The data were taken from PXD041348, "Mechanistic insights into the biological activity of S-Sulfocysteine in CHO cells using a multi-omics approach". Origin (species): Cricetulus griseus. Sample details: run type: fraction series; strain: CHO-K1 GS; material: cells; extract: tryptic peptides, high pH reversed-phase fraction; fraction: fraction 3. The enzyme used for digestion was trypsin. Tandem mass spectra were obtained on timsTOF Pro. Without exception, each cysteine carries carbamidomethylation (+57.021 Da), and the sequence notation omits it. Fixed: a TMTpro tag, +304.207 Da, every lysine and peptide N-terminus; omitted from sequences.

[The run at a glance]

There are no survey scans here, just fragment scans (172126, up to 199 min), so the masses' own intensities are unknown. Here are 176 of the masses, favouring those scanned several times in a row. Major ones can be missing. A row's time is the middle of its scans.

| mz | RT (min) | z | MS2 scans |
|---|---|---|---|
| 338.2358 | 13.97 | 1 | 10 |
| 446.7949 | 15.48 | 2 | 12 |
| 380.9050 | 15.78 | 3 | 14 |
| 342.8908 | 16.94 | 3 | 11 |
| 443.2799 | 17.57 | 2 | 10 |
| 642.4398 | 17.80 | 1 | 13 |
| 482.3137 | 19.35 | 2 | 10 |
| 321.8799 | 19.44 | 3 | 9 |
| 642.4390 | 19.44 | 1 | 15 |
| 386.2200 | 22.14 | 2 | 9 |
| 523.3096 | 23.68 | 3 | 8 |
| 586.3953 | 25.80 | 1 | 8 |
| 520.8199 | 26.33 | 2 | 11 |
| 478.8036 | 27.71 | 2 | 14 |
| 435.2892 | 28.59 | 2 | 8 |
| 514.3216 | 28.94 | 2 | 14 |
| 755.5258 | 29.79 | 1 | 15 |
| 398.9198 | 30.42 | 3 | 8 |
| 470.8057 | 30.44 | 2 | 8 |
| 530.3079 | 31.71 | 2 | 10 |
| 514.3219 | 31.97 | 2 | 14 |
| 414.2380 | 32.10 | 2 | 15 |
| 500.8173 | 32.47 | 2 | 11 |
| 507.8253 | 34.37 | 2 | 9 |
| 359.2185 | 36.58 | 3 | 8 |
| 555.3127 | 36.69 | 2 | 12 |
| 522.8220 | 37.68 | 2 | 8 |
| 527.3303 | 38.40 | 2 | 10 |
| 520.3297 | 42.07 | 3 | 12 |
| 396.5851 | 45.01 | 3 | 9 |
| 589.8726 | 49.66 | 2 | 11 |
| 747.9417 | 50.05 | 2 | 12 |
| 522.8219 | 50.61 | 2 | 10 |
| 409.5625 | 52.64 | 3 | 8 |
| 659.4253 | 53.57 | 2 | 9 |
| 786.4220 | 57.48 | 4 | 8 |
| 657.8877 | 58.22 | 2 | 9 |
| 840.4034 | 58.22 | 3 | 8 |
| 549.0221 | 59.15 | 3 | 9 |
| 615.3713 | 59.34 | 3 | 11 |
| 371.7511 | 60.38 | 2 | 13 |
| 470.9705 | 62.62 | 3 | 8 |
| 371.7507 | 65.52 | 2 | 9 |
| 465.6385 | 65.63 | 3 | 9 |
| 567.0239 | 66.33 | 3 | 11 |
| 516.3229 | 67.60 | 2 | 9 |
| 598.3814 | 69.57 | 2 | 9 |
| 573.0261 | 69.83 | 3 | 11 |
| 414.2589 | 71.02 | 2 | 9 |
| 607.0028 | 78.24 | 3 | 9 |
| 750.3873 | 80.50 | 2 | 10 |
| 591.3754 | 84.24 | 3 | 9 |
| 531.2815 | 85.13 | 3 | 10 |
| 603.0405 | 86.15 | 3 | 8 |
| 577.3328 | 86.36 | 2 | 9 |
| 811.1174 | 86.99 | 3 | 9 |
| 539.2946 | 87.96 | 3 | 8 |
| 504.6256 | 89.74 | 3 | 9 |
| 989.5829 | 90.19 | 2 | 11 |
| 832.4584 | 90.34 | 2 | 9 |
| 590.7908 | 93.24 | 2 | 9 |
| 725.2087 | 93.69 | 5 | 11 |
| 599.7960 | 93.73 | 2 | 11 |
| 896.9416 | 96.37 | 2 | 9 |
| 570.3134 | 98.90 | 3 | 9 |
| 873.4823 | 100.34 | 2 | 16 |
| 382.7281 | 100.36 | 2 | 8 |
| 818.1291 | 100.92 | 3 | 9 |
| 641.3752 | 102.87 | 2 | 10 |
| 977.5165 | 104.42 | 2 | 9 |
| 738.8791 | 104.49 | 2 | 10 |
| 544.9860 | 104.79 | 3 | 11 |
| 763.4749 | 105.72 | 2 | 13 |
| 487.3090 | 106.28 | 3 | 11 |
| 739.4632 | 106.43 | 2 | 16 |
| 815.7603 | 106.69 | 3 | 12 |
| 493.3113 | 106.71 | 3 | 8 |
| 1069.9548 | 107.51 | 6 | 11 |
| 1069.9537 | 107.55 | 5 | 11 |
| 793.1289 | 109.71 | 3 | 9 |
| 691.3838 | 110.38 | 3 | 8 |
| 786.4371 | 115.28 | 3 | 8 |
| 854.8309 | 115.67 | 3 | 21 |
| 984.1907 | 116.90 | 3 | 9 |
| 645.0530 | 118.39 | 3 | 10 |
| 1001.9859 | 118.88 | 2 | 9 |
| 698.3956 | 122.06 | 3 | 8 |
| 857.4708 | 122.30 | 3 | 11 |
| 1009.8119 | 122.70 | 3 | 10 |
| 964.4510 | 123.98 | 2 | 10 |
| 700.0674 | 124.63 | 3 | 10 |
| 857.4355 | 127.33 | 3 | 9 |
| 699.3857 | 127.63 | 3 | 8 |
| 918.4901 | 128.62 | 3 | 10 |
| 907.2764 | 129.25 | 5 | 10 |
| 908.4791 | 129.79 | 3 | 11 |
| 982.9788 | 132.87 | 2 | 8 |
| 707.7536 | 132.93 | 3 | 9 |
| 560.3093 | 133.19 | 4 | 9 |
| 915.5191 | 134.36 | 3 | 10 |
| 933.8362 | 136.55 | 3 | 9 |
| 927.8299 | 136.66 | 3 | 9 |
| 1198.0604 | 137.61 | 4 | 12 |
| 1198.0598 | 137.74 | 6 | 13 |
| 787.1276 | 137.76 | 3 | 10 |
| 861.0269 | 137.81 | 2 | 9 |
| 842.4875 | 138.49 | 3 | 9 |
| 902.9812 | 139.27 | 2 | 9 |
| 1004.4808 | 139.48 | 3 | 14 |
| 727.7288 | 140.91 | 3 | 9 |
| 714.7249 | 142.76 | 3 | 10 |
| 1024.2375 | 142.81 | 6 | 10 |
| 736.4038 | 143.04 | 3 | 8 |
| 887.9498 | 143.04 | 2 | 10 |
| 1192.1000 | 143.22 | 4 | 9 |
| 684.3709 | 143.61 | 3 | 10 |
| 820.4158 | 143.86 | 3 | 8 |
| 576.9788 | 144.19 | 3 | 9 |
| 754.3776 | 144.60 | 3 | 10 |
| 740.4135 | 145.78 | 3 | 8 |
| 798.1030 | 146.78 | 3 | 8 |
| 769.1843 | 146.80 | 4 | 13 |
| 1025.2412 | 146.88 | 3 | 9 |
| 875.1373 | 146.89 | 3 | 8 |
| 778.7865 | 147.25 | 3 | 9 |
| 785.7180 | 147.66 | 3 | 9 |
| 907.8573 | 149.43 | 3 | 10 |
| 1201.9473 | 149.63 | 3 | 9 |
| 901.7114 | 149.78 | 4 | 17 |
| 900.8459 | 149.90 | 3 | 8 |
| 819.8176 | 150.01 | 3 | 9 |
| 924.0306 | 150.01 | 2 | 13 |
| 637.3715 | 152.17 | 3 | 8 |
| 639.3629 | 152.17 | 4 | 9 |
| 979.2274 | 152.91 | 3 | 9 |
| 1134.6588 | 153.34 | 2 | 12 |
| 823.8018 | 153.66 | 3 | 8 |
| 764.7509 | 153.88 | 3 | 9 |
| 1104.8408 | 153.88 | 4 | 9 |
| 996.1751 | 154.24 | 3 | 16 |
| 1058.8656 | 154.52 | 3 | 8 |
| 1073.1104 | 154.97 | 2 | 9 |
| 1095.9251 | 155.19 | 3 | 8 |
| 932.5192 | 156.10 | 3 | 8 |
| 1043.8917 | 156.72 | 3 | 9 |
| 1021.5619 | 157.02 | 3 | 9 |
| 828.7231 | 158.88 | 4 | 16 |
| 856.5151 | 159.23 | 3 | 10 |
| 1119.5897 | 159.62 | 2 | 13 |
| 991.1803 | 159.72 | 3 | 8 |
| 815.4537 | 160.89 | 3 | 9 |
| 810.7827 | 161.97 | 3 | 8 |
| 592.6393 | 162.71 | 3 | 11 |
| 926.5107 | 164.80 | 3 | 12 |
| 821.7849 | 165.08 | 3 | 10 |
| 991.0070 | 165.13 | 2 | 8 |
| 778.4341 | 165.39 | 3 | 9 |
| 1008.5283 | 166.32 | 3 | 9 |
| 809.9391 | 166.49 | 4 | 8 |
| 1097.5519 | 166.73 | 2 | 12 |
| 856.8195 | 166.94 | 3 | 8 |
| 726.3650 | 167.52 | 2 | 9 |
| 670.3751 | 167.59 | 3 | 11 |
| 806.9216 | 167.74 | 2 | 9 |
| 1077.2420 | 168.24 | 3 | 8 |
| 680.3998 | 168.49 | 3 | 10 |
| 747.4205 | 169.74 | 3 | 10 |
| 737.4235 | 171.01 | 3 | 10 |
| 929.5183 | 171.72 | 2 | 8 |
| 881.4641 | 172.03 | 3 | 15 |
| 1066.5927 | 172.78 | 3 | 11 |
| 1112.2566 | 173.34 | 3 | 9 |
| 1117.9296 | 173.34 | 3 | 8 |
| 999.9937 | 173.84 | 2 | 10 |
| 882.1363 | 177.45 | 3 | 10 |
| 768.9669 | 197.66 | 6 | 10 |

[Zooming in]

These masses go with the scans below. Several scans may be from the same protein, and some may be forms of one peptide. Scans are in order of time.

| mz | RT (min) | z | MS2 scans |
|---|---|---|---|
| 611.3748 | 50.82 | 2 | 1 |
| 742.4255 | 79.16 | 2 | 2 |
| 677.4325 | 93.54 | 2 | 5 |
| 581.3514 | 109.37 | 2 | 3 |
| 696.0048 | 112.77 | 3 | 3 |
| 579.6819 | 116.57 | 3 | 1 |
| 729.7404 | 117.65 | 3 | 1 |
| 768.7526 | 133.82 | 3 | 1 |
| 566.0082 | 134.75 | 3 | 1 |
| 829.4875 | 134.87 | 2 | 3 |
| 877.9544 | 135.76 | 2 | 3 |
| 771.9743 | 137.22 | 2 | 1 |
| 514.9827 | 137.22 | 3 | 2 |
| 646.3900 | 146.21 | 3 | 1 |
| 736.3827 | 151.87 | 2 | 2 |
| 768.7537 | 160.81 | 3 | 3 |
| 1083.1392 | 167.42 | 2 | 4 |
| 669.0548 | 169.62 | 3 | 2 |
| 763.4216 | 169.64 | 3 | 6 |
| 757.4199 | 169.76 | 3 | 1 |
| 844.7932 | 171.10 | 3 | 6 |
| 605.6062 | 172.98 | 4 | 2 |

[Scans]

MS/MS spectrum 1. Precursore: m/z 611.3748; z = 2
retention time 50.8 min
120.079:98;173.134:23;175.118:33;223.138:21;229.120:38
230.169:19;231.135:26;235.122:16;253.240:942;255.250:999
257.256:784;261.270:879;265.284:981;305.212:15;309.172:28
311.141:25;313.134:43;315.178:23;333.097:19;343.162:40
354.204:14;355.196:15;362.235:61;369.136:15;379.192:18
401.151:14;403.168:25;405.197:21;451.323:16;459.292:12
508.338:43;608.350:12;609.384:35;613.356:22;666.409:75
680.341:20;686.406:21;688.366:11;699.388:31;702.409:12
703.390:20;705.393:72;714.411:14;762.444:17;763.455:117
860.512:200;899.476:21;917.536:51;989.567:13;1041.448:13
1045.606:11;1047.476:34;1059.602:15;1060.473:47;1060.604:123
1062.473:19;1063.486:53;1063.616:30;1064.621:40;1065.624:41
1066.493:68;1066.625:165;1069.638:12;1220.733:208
Labelled peaks: 305.212 intact tag; 362.235 b1; 451.323 y1; 459.292 b2; 508.338 y2; 609.384 y3; 613.356 b4; 666.409 y4; 714.411 b5; 763.455 y5; 860.512 y6
Rank 1: GPPGTGK - 85%
Protein: Transitional endoplasmic reticulum ATPase (Vcp, A0A8C2N386) (or a close relative)

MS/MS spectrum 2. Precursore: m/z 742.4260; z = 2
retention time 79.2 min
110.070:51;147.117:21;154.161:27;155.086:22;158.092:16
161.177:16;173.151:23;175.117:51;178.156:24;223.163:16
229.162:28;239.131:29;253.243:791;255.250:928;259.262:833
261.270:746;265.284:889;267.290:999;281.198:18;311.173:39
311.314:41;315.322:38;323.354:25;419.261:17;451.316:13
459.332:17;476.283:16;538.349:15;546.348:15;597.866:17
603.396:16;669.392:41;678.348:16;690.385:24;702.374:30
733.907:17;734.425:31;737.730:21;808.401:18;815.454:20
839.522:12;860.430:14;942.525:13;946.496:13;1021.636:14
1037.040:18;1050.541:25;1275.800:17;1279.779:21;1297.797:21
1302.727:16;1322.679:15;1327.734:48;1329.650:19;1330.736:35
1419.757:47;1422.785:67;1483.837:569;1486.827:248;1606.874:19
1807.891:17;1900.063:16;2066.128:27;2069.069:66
Labelled peaks: 419.261 b1; 451.316 y1; 476.283 b2; 538.349 y2; 669.392 y3; 702.374 b4; 733.907 precursor-NH3++; 815.454 b5; 946.496 b6; 1483.837 precursor
Rank 1: NGPEIMSK - 75%
Protein: Transitional endoplasmic reticulum ATPase (Vcp, A0A8C2N386), if the peptide is right

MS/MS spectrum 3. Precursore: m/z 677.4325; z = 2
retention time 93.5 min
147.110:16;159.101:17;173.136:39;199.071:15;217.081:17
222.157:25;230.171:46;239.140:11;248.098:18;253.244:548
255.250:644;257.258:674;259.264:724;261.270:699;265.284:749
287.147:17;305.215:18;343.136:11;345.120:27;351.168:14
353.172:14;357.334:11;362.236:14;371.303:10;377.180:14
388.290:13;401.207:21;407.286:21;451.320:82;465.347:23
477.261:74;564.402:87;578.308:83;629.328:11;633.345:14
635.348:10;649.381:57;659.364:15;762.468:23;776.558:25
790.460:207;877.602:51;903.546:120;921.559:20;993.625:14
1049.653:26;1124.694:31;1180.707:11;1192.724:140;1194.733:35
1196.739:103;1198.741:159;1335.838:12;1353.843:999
Labelled peaks: 305.215 intact tag; 362.236 b1; 451.320 y1; 477.261 b2; 564.402 y2; 578.308 b3; 659.364 b4-H2O; 762.468 a5; 776.558 y4; 790.460 b5; 877.602 y5; 903.546 b6
Rank 1: GDTVLLK - 90%
Protein: Transitional endoplasmic reticulum ATPase (Vcp, A0A8C2N386)

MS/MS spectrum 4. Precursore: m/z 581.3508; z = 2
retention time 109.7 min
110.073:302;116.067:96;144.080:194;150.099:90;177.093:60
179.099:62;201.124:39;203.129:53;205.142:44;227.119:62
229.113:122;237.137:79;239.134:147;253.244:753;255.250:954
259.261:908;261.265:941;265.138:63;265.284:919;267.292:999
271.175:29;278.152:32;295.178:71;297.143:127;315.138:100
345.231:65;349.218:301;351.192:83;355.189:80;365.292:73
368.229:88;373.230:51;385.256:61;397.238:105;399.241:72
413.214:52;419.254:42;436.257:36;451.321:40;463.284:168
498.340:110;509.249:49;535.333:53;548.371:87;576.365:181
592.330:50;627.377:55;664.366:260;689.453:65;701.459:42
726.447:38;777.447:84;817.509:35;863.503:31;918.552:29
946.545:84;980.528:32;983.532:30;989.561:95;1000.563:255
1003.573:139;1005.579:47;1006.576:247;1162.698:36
Labelled peaks: 271.175 y2-NH3; 368.229 y3-NH3; 385.256 y3; 436.257 b1; 498.340 y4; 535.333 b2; 627.377 y5; 664.366 b3; 726.447 y6; 777.447 b4
Rank 1: MVELPLR - 50%
Protein: Transitional endoplasmic reticulum ATPase (Vcp, A0A8C2N386), if the peptide is right

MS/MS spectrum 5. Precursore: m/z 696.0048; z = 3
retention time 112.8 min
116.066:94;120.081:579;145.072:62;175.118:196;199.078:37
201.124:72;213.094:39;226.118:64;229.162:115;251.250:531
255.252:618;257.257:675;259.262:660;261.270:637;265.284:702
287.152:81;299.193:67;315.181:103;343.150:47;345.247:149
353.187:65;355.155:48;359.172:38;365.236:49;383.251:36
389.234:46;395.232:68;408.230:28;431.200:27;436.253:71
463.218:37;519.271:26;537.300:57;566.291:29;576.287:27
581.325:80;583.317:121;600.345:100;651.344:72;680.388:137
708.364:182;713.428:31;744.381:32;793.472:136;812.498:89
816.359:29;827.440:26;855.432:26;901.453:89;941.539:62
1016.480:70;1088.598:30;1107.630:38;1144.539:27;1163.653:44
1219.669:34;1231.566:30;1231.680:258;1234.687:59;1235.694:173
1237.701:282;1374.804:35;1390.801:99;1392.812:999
Labelled peaks: 120.081 Imm-F; 175.118 y1; 436.253 b1; 537.300 b2; 576.287 y4; 651.344 b3; 708.364 b4; 827.440 a5; 855.432 b5; 901.453 y7; 1016.480 y8; 1144.539 y10; 1231.566 y11
Rank 1: MTNGFSGADLT(-18.01)EICQR - 25%; or MTNGFSGADLTE(-18.01)ICQR - 10%
Protein: Transitional endoplasmic reticulum ATPase (Vcp, A0A8C2N386), if the peptide is right

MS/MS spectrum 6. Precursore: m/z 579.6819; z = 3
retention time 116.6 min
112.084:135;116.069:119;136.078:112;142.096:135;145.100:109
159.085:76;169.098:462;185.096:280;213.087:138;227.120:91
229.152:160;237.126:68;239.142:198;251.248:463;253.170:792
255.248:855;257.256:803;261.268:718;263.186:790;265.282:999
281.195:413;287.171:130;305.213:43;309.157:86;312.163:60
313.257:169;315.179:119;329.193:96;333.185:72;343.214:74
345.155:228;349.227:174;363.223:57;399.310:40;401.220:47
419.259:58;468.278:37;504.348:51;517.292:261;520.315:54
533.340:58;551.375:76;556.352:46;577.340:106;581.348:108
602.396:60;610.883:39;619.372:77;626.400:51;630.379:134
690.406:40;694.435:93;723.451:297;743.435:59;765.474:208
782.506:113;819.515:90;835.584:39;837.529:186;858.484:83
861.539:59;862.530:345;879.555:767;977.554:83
Labelled peaks: 305.213 intact tag; 312.163 y3-NH3; 329.193 y3; 517.292 b2; 581.348 y5-NH3; 610.883 y11++; 630.379 b3; 694.435 y6-NH3; 765.474 y7-NH3; 782.506 y7; 858.484 b5; 862.530 y8-NH3; 879.555 y8; 977.554 y9-NH3
Rank 1: PDIIDPAILRPGR - 60%; or PDILDPALLRPGR - 10%
Protein: Transitional endoplasmic reticulum ATPase (Vcp, A0A8C2N386) (or a close relative), if the peptide is right

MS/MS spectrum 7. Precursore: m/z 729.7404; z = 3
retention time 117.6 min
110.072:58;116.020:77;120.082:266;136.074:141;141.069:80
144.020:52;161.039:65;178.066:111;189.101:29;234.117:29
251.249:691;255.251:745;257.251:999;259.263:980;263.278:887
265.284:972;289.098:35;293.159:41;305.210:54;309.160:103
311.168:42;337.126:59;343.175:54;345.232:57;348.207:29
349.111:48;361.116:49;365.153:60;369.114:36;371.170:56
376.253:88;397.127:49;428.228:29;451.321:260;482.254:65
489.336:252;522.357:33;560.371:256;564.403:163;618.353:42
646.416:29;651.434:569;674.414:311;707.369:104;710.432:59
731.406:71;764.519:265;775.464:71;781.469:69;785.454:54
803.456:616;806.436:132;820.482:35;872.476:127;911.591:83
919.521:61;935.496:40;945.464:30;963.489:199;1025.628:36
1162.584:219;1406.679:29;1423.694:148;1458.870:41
Labelled peaks: 120.082 Imm-F; 376.253 b1; 451.321 y1; 489.336 b2; 560.371 b3; 564.403 y2; 646.416 a4; 651.434 y3; 674.414 b4; 764.519 y4; 775.464 a5; 785.454 b5-H2O; 803.456 b5; 911.591 y5; 935.496 a6; 963.489 b6; 1025.628 y6; 1162.584 b8; 1406.679 b10-NH3; 1423.694 b10
Rank 1: AIANECQANFISIK - 99%
Protein: Transitional endoplasmic reticulum ATPase (Vcp, A0A8C2N386)

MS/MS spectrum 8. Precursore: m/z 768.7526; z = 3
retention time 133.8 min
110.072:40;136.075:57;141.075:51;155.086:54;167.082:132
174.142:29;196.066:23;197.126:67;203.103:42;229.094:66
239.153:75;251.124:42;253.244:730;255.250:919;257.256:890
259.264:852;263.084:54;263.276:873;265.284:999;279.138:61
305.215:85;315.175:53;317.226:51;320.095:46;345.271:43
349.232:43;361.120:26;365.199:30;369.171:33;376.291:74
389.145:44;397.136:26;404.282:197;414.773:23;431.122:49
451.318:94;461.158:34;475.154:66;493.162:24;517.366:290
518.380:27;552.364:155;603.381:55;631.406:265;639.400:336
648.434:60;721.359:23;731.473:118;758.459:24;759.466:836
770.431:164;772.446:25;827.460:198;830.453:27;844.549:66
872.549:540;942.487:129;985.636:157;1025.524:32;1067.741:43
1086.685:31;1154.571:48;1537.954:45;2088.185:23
Labelled peaks: 305.215 intact tag; 376.291 a1; 404.282 b1; 451.318 y1; 493.162 internal-TEM(+15.99)D; 517.366 b2; 552.364 y2; 631.406 b3; 639.400 y3; 731.473 a4; 759.466 b4; 770.431 y4; 827.460 y5; 872.549 b5; 942.487 y6; 985.636 b6; 1025.524 y7-CH4SO; 1086.685 b7; 1154.571 y8-CH4SO
Rank 1: VINQILTEM(+15.99)DGMSTK - 99%
Protein: Transitional endoplasmic reticulum ATPase (Vcp, A0A8C2N386)

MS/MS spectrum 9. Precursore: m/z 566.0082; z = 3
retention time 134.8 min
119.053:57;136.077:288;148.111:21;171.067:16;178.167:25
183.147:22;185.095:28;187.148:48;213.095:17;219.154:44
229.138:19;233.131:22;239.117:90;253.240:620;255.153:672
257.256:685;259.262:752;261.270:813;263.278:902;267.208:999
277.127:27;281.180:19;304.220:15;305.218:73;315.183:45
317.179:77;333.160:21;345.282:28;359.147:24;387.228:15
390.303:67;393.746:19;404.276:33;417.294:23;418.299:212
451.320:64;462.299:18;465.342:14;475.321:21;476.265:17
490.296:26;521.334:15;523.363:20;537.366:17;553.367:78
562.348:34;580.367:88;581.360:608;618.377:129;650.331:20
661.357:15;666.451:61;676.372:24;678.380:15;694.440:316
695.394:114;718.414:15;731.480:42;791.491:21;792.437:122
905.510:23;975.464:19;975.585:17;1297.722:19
Labelled peaks: 136.077 Imm-Y; 390.303 a1; 418.299 b1; 451.320 y1; 553.367 a2; 562.348 y2-H2O; 580.367 y2; 581.360 b2; 666.451 a3; 694.440 b3; 695.394 y3; 791.491 b4; 792.437 y4; 905.510 y5
Rank 1: IYIPLPDEK - 99%
Protein: Transitional endoplasmic reticulum ATPase (Vcp, A0A8C2N386)

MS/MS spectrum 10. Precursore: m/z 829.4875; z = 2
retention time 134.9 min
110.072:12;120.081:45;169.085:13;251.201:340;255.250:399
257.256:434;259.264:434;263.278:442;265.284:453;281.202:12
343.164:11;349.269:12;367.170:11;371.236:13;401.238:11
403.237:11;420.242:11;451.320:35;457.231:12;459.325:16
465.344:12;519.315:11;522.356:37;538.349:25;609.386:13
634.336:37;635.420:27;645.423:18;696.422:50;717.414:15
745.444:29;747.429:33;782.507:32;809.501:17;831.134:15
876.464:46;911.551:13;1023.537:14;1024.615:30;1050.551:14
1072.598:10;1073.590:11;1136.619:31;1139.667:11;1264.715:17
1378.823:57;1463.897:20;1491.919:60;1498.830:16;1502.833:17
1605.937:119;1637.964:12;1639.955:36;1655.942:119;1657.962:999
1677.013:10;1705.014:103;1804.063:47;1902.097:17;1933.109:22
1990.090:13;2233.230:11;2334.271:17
Labelled peaks: 120.081 Imm-F; 420.242 b1; 451.320 y1; 519.315 b2; 522.356 y2; 634.336 b3; 747.429 b4; 782.507 y4; 876.464 b5; 911.551 y5; 1023.537 b6; 1136.619 b7; 1139.667 y7; 1657.962 precursor
Rank 1: DVDLEFLAK - 90%
Protein: Transitional endoplasmic reticulum ATPase (Vcp, A0A8C2N386)

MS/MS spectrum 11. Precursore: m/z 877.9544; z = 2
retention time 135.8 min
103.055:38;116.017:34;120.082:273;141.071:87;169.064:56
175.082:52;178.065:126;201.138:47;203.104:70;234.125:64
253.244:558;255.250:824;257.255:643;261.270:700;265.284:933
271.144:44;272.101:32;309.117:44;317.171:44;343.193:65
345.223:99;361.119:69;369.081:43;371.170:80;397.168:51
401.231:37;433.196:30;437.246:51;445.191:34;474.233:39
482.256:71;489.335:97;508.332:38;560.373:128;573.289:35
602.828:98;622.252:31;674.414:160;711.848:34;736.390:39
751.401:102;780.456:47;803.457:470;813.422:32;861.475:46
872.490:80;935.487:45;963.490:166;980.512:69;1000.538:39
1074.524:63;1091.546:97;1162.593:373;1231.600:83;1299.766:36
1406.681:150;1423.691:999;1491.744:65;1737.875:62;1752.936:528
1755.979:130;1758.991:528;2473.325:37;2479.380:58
Relative to scan 7, the neutral mass is about 432.31 Da lighter. Recurring here: scan 7's b2, b3, b4, b5, b6, b8 and b10.
Labelled peaks: 120.082 Imm-F; 489.335 b2; 560.373 b3; 674.414 b4; 803.457 b5; 935.487 a6; 963.490 b6; 1074.524 b7-NH3; 1091.546 b7; 1162.593 b8; 1406.681 b10-NH3; 1423.691 b10
Rank 1: AIANECQANFISI - 99%
Protein: Transitional endoplasmic reticulum ATPase (Vcp, A0A8C2N386)

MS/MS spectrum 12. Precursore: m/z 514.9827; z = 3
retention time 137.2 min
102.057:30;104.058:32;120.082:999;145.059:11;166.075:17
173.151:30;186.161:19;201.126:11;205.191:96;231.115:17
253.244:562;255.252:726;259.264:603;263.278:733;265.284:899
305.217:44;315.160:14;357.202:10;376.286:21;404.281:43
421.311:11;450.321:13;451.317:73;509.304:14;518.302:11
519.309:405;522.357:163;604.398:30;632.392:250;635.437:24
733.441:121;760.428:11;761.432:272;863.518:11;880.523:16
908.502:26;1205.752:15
Compared with scan 10, the neutral mass is about 115.03 Da lighter. Shared peaks include that scan's y1 and y2. Moved by the same mass: that scan's b2 to 404.281 (b1 here), b3 to 519.309 (b2 here), b4 to 632.392 (b3 here), b5 to 761.432 (b4 here), b6 to 908.502 (b5 here).
Labelled peaks: 120.082 Imm-F; 376.286 a1; 404.281 b1; 451.317 y1; 509.304 precursor-NH3+++; 519.309 b2; 522.357 y2; 604.398 a3; 632.392 b3; 635.437 y3; 733.441 a4; 761.432 b4; 908.502 b5
Rank 1: VDLEFLAK - 99%
Protein: Transitional endoplasmic reticulum ATPase (Vcp, A0A8C2N386)

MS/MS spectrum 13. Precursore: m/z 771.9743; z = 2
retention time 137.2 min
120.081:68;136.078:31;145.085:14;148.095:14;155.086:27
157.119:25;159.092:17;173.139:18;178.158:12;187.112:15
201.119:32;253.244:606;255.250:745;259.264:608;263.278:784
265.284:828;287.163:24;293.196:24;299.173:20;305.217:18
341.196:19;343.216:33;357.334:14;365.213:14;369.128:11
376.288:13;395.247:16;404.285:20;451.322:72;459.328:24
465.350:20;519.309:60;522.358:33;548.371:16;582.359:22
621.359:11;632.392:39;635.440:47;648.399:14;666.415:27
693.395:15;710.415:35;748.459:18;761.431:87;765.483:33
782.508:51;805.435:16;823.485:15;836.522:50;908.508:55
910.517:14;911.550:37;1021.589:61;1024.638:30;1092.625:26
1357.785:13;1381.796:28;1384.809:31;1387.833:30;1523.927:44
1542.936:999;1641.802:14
Same neutral mass as scan 12, at another charge and at about the same time. Recurring here: scan 12's b1, b2, b3, b4, b5, y1, y2 and y3.
Labelled peaks: 120.081 Imm-F; 376.288 a1; 404.285 b1; 451.322 y1; 519.309 b2; 522.358 y2; 632.392 b3; 635.440 y3; 761.431 b4; 765.483 y4-NH3; 782.508 y4; 908.508 b5; 911.550 y5; 1021.589 b6; 1024.638 y6; 1092.625 b7; 1542.936 precursor
Rank 1: VDLEFLAK - 90%
Protein: Transitional endoplasmic reticulum ATPase (Vcp, A0A8C2N386)

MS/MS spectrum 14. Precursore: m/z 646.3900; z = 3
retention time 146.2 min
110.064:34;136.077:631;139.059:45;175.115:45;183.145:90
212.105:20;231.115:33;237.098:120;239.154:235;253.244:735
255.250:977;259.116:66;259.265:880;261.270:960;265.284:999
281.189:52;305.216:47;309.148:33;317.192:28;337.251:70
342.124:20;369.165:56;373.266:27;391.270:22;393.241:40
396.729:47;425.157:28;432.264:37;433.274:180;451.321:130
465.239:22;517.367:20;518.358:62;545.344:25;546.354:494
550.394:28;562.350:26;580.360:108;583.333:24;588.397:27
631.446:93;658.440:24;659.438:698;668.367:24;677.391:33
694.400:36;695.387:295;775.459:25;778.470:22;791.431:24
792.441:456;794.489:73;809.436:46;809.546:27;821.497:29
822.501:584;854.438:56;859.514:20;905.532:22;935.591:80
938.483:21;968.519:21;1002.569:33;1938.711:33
Relative to scan 9, this peptide measures about 241.15 Da heavier. Shared peaks include scan 9's y1, y2, y3 and y4. Moved by the same mass: that scan's b1 to 659.438 (b3 here), b2 to 822.501 (b4 here), b3 to 935.591 (b5 here).
Labelled peaks: 136.077 Imm-Y; 305.216 intact tag; 396.729 y4++; 433.274 b1; 451.321 y1; 518.358 a2; 546.354 b2; 562.350 y2-H2O; 580.360 y2; 631.446 a3; 659.438 b3; 677.391 y3-H2O; 695.387 y3; 792.441 y4; 822.501 b4; 905.532 y5; 935.591 b5; 1002.569 y6
Rank 1: QLIYIPLPDEK - 99%
Protein: Transitional endoplasmic reticulum ATPase (Vcp, A0A8C2N386)

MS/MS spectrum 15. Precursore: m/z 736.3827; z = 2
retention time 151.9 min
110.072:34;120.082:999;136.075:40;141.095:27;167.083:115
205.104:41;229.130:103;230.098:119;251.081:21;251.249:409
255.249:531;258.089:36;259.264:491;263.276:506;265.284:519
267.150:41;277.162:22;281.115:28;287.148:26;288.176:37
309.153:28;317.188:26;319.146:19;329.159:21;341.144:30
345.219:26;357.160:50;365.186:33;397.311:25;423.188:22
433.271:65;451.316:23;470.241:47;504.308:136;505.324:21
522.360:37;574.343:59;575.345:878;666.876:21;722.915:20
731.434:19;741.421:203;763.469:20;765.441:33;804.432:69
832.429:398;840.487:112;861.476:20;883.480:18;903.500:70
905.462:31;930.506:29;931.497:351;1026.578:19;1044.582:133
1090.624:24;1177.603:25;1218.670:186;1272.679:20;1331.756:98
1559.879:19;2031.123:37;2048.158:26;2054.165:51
Labelled peaks: 120.082 Imm-F; 281.115 y2; 357.160 internal-PCV; 433.271 b1; 470.241 internal-PCVL; 504.308 b2; 575.345 b3; 804.432 a5; 832.429 b5; 903.500 a6; 931.497 b6; 1026.578 b7-H2O; 1044.582 b7
Rank 1: QAAPCVLFFD - 99%
Protein: Transitional endoplasmic reticulum ATPase (Vcp, A0A8C2N386)

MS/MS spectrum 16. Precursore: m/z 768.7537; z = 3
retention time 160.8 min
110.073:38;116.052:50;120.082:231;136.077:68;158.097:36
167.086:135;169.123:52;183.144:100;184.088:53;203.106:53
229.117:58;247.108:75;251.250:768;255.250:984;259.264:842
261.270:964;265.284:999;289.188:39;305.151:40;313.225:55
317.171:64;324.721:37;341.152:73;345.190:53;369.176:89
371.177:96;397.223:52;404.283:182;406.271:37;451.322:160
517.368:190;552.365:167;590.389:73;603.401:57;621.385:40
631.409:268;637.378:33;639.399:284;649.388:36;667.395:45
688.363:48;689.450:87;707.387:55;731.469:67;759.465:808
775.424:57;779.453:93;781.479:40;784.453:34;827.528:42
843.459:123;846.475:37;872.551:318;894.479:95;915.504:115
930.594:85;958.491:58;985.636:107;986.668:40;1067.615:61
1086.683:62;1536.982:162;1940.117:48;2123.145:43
The same precursor as scan 8, but 27 min later. A modification may sit on another residue here, which would move the fragments between the two sites. Shared peaks include scan 8's b3, b4, b5, b6, b7, y1, y2 and y3.
Labelled peaks: 404.283 b1; 451.322 y1; 517.368 b2; 552.365 y2; 621.385 y3-H2O; 631.409 b3; 639.399 y3; 731.469 a4; 759.465 b4; 779.453 y5-CH4SO; 843.459 y5; 872.551 b5; 894.479 y6-CH4SO; 958.491 y6; 985.636 b6; 1086.683 b7
Rank 1: VINQILTEMDGM(+15.99)STK - 99%
Protein: Transitional endoplasmic reticulum ATPase (Vcp, A0A8C2N386)

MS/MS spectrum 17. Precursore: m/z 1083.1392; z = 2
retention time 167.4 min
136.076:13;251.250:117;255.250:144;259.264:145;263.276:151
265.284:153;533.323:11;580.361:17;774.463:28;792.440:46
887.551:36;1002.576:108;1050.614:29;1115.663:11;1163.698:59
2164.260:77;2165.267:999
Relative to scan 14, this peptide measures about 228.12 Da heavier. Shared peaks include scan 14's y2, y4 and y6. Moved by the same mass: scan 14's b2 to 774.463 (b4 here), b3 to 887.551 (b5 here), b4 to 1050.614 (b6 here), b5 to 1163.698 (b7 here).
Labelled peaks: 136.076 Imm-Y; 533.323 b2; 580.361 y2; 774.463 b4; 792.440 y4; 887.551 b5; 1002.576 y6; 1050.614 b6; 1115.663 y7; 1163.698 b7; 2165.267 precursor
Rank 1: LDQLIYIPLPDEK - 99%
Protein: Transitional endoplasmic reticulum ATPase (Vcp, A0A8C2N386)

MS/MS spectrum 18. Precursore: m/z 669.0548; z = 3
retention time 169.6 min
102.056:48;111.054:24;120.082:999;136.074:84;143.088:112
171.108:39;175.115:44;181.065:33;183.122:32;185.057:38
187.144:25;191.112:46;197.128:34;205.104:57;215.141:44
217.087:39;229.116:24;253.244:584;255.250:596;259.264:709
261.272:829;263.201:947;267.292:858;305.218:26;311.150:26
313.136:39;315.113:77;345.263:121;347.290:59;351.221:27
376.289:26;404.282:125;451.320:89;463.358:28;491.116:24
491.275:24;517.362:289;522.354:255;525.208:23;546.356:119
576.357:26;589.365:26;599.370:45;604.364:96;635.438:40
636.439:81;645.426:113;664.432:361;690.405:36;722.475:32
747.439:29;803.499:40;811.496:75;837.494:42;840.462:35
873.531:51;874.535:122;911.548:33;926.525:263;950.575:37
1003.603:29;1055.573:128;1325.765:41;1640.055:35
Labelled peaks: 102.056 Imm-E; 120.082 Imm-F; 376.289 a1; 404.282 b1; 451.320 y1; 517.362 b2; 522.354 y2; 635.438 y3; 636.439 a3; 664.432 b3; 722.475 y4; 811.496 b4; 837.494 y5; 926.525 b5; 950.575 y6; 1055.573 b6
Rank 1: VLFFDELDSIAK - 99%
Protein: Transitional endoplasmic reticulum ATPase (Vcp, A0A8C2N386)

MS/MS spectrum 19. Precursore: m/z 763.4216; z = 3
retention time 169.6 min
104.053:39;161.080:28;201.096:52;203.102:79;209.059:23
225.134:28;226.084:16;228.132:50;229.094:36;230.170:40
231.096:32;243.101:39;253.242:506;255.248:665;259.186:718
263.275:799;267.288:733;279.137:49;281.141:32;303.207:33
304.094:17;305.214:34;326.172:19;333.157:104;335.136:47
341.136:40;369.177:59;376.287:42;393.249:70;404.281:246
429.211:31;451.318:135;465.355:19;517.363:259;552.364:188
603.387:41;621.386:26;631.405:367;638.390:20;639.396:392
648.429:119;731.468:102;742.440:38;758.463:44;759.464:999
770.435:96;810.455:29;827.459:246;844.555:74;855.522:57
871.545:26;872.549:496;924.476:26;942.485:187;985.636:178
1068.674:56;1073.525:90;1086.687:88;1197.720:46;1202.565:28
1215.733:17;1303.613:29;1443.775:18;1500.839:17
Against scan 8, the neutral mass is about 15.99 Da lighter. Recurring here: scan 8's b6, b7, y1, y2, y3, y4, y5 and y6.
Labelled peaks: 104.053 Imm-M; 203.102 internal-TE-CO; 228.132 internal-IN; 231.096 internal-TE; 304.094 internal-MDG; 305.214 intact tag; 376.287 a1; 404.281 b1; 451.318 y1; 517.363 b2; 552.364 y2; 621.386 y3-H2O; 631.405 b3; 639.396 y3; 731.468 a4; 742.440 b4-NH3; 759.464 b4; 770.435 y4; 827.459 y5; 844.555 a5; 855.522 b5-NH3; 872.549 b5; 924.476 y6-H2O; 942.485 y6; 985.636 b6; 1068.674 b7-H2O; 1073.525 y7; 1086.687 b7; 1197.720 b8-H2O; 1202.565 y8; 1303.613 y9; 1443.775 b10-H2O
Rank 1: VINQILTEMDGMSTK - 99%
Protein: Transitional endoplasmic reticulum ATPase (Vcp, A0A8C2N386)

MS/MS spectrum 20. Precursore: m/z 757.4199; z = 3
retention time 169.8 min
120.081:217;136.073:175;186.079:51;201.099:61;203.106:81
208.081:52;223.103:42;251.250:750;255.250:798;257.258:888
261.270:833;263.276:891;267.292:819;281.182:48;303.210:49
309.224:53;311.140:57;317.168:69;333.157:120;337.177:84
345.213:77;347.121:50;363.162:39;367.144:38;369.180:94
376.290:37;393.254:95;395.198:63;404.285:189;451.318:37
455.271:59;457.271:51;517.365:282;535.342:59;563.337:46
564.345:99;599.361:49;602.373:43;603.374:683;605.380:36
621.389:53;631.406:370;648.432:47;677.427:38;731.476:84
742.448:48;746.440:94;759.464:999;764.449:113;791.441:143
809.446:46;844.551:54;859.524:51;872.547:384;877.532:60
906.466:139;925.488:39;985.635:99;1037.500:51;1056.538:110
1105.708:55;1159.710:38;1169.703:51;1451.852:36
Labelled peaks: 376.290 a1; 404.285 b1; 451.318 y1; 517.365 b2; 535.342 y2-NH3; 603.374 y3-H2O; 621.389 y3; 631.406 b3; 742.448 b4-NH3; 759.464 b4; 791.441 y5-H2O; 809.446 y5; 844.551 a5; 872.547 b5; 906.466 y6-H2O; 985.635 b6; 1037.500 y7-H2O
Rank 1: VINQILTEMDGMS(-18.01)TK - 45%; or VINQILTEMDGMST(-18.01)K - 40%
Protein: Transitional endoplasmic reticulum ATPase (Vcp, A0A8C2N386)

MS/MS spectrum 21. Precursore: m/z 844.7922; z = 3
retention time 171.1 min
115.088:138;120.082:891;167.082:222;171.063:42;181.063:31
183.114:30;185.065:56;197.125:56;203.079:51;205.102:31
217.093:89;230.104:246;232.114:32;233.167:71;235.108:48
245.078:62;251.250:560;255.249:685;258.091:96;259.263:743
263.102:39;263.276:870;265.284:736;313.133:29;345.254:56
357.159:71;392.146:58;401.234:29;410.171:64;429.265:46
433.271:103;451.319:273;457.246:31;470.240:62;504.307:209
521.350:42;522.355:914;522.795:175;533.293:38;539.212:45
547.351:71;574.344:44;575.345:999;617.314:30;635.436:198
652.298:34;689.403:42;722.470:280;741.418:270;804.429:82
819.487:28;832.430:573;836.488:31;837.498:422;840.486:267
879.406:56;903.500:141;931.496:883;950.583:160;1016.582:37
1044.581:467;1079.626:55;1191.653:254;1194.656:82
Relative to scan 18, the neutral mass is about 527.21 Da heavier. Recurring here: that scan's y1, y2, y3, y4, y5 and y6. Shifted by that mass: that scan's b1 to 931.496 (b6 here), b2 to 1044.581 (b7 here), b3 to 1191.653 (b8 here).
Labelled peaks: 120.082 Imm-F; 235.108 internal-FD-CO; 245.078 internal-DE; 258.091 internal-PC; 263.102 internal-FD; 357.159 internal-PCV; 392.146 internal-FDE; 410.171 internal-FFD; 433.271 b1; 451.319 y1; 470.240 internal-PCVL; 504.307 b2; 522.355 y2; 539.212 internal-FFDE; 547.351 a3; 575.345 b3; 617.314 internal-PCVLF; 635.436 y3; 722.470 y4; 804.429 a5; 819.487 y5-H2O; 832.430 b5; 837.498 y5; 903.500 a6; 931.496 b6; 950.583 y6; 1016.582 a7; 1044.581 b7; 1079.626 y7; 1191.653 b8; 1194.656 y8
Rank 1: QAAPCVLFFDELDSIAK - 99%
Protein: Transitional endoplasmic reticulum ATPase (Vcp, A0A8C2N386)

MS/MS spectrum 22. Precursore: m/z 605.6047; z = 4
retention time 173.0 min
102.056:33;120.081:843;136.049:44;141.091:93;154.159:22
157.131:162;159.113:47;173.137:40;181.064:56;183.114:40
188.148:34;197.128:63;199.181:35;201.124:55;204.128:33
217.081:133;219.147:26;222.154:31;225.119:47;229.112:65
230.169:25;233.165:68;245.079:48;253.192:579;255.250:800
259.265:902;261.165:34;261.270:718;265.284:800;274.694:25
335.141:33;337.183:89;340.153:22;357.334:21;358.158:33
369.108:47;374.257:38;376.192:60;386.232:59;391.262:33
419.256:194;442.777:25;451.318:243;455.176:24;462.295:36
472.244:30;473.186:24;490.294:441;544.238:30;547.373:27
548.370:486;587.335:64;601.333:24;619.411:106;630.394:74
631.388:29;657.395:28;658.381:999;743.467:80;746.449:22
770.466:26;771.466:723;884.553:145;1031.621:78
Labelled peaks: 102.056 Imm-E; 120.081 Imm-F; 274.694 y2++; 358.158 internal-IDE; 391.262 a1; 419.256 b1; 451.318 y1; 462.295 a2; 473.186 internal-DELD; 490.294 b2; 548.370 y2; 619.411 y3; 658.381 b4; 743.467 a5; 771.466 b5; 884.553 b6; 1031.621 b7
Rank 1: NAPAIIFIDELDAIAPK - 99%
Protein: Transitional endoplasmic reticulum ATPase (Vcp, A0A8C2N386)

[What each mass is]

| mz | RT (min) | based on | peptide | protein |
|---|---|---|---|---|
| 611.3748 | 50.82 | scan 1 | GPPGTGK | Vcp (or a close relative) |
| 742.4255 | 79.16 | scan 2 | NGPEIMSK (uncertain) | Vcp, if the peptide is right |
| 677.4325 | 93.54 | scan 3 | GDTVLLK | Vcp |
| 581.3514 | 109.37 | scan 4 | MVELPLR (uncertain) | Vcp, if the peptide is right |
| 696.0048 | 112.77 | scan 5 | MTNGFSGADLT(-18.01)EICQR (only a guess) | Vcp, if the peptide is right |
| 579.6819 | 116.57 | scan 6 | PDIIDPAILRPGR (uncertain) | Vcp (or a close relative), if the peptide is right |
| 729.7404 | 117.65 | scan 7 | AIANECQANFISIK | Vcp |
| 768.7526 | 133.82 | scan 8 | VINQILTEM(+15.99)DGMSTK | Vcp |
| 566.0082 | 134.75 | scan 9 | IYIPLPDEK | Vcp |
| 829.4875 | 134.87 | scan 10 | DVDLEFLAK | Vcp |
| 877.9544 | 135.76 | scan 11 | AIANECQANFISI | Vcp |
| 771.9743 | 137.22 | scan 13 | VDLEFLAK | Vcp |
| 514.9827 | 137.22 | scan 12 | VDLEFLAK | Vcp |
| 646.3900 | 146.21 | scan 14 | QLIYIPLPDEK | Vcp |
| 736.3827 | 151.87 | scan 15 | QAAPCVLFFD | Vcp |
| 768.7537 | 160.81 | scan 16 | VINQILTEMDGM(+15.99)STK | Vcp |
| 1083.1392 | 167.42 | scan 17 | LDQLIYIPLPDEK | Vcp |
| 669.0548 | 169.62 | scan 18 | VLFFDELDSIAK | Vcp |
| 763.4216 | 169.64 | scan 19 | VINQILTEMDGMSTK | Vcp |
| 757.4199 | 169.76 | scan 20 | VINQILTEMDGMS(-18.01)TK (site uncertain) | Vcp |
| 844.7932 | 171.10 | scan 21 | QAAPCVLFFDELDSIAK | Vcp |
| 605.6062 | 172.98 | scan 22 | NAPAIIFIDELDAIAPK | Vcp |

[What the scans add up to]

- Scans 1, 3, 7, 8, 9, 10, 11, 12, 13, 14, 15, 16, 17, 18, 19, 20, 21 and 22: 14 peptides of Transitional endoplasmic reticulum ATPase (Vcp, A0A8C2N386). These scans cover residues 54-60, 245-251, 296-312, 530-543, 568-584, 600-614, 639-651 and 669-677 of its 806 residues. 1 of the peptides could also come from a close relative. Scans 2, 4, 5 and 6 may belong here too.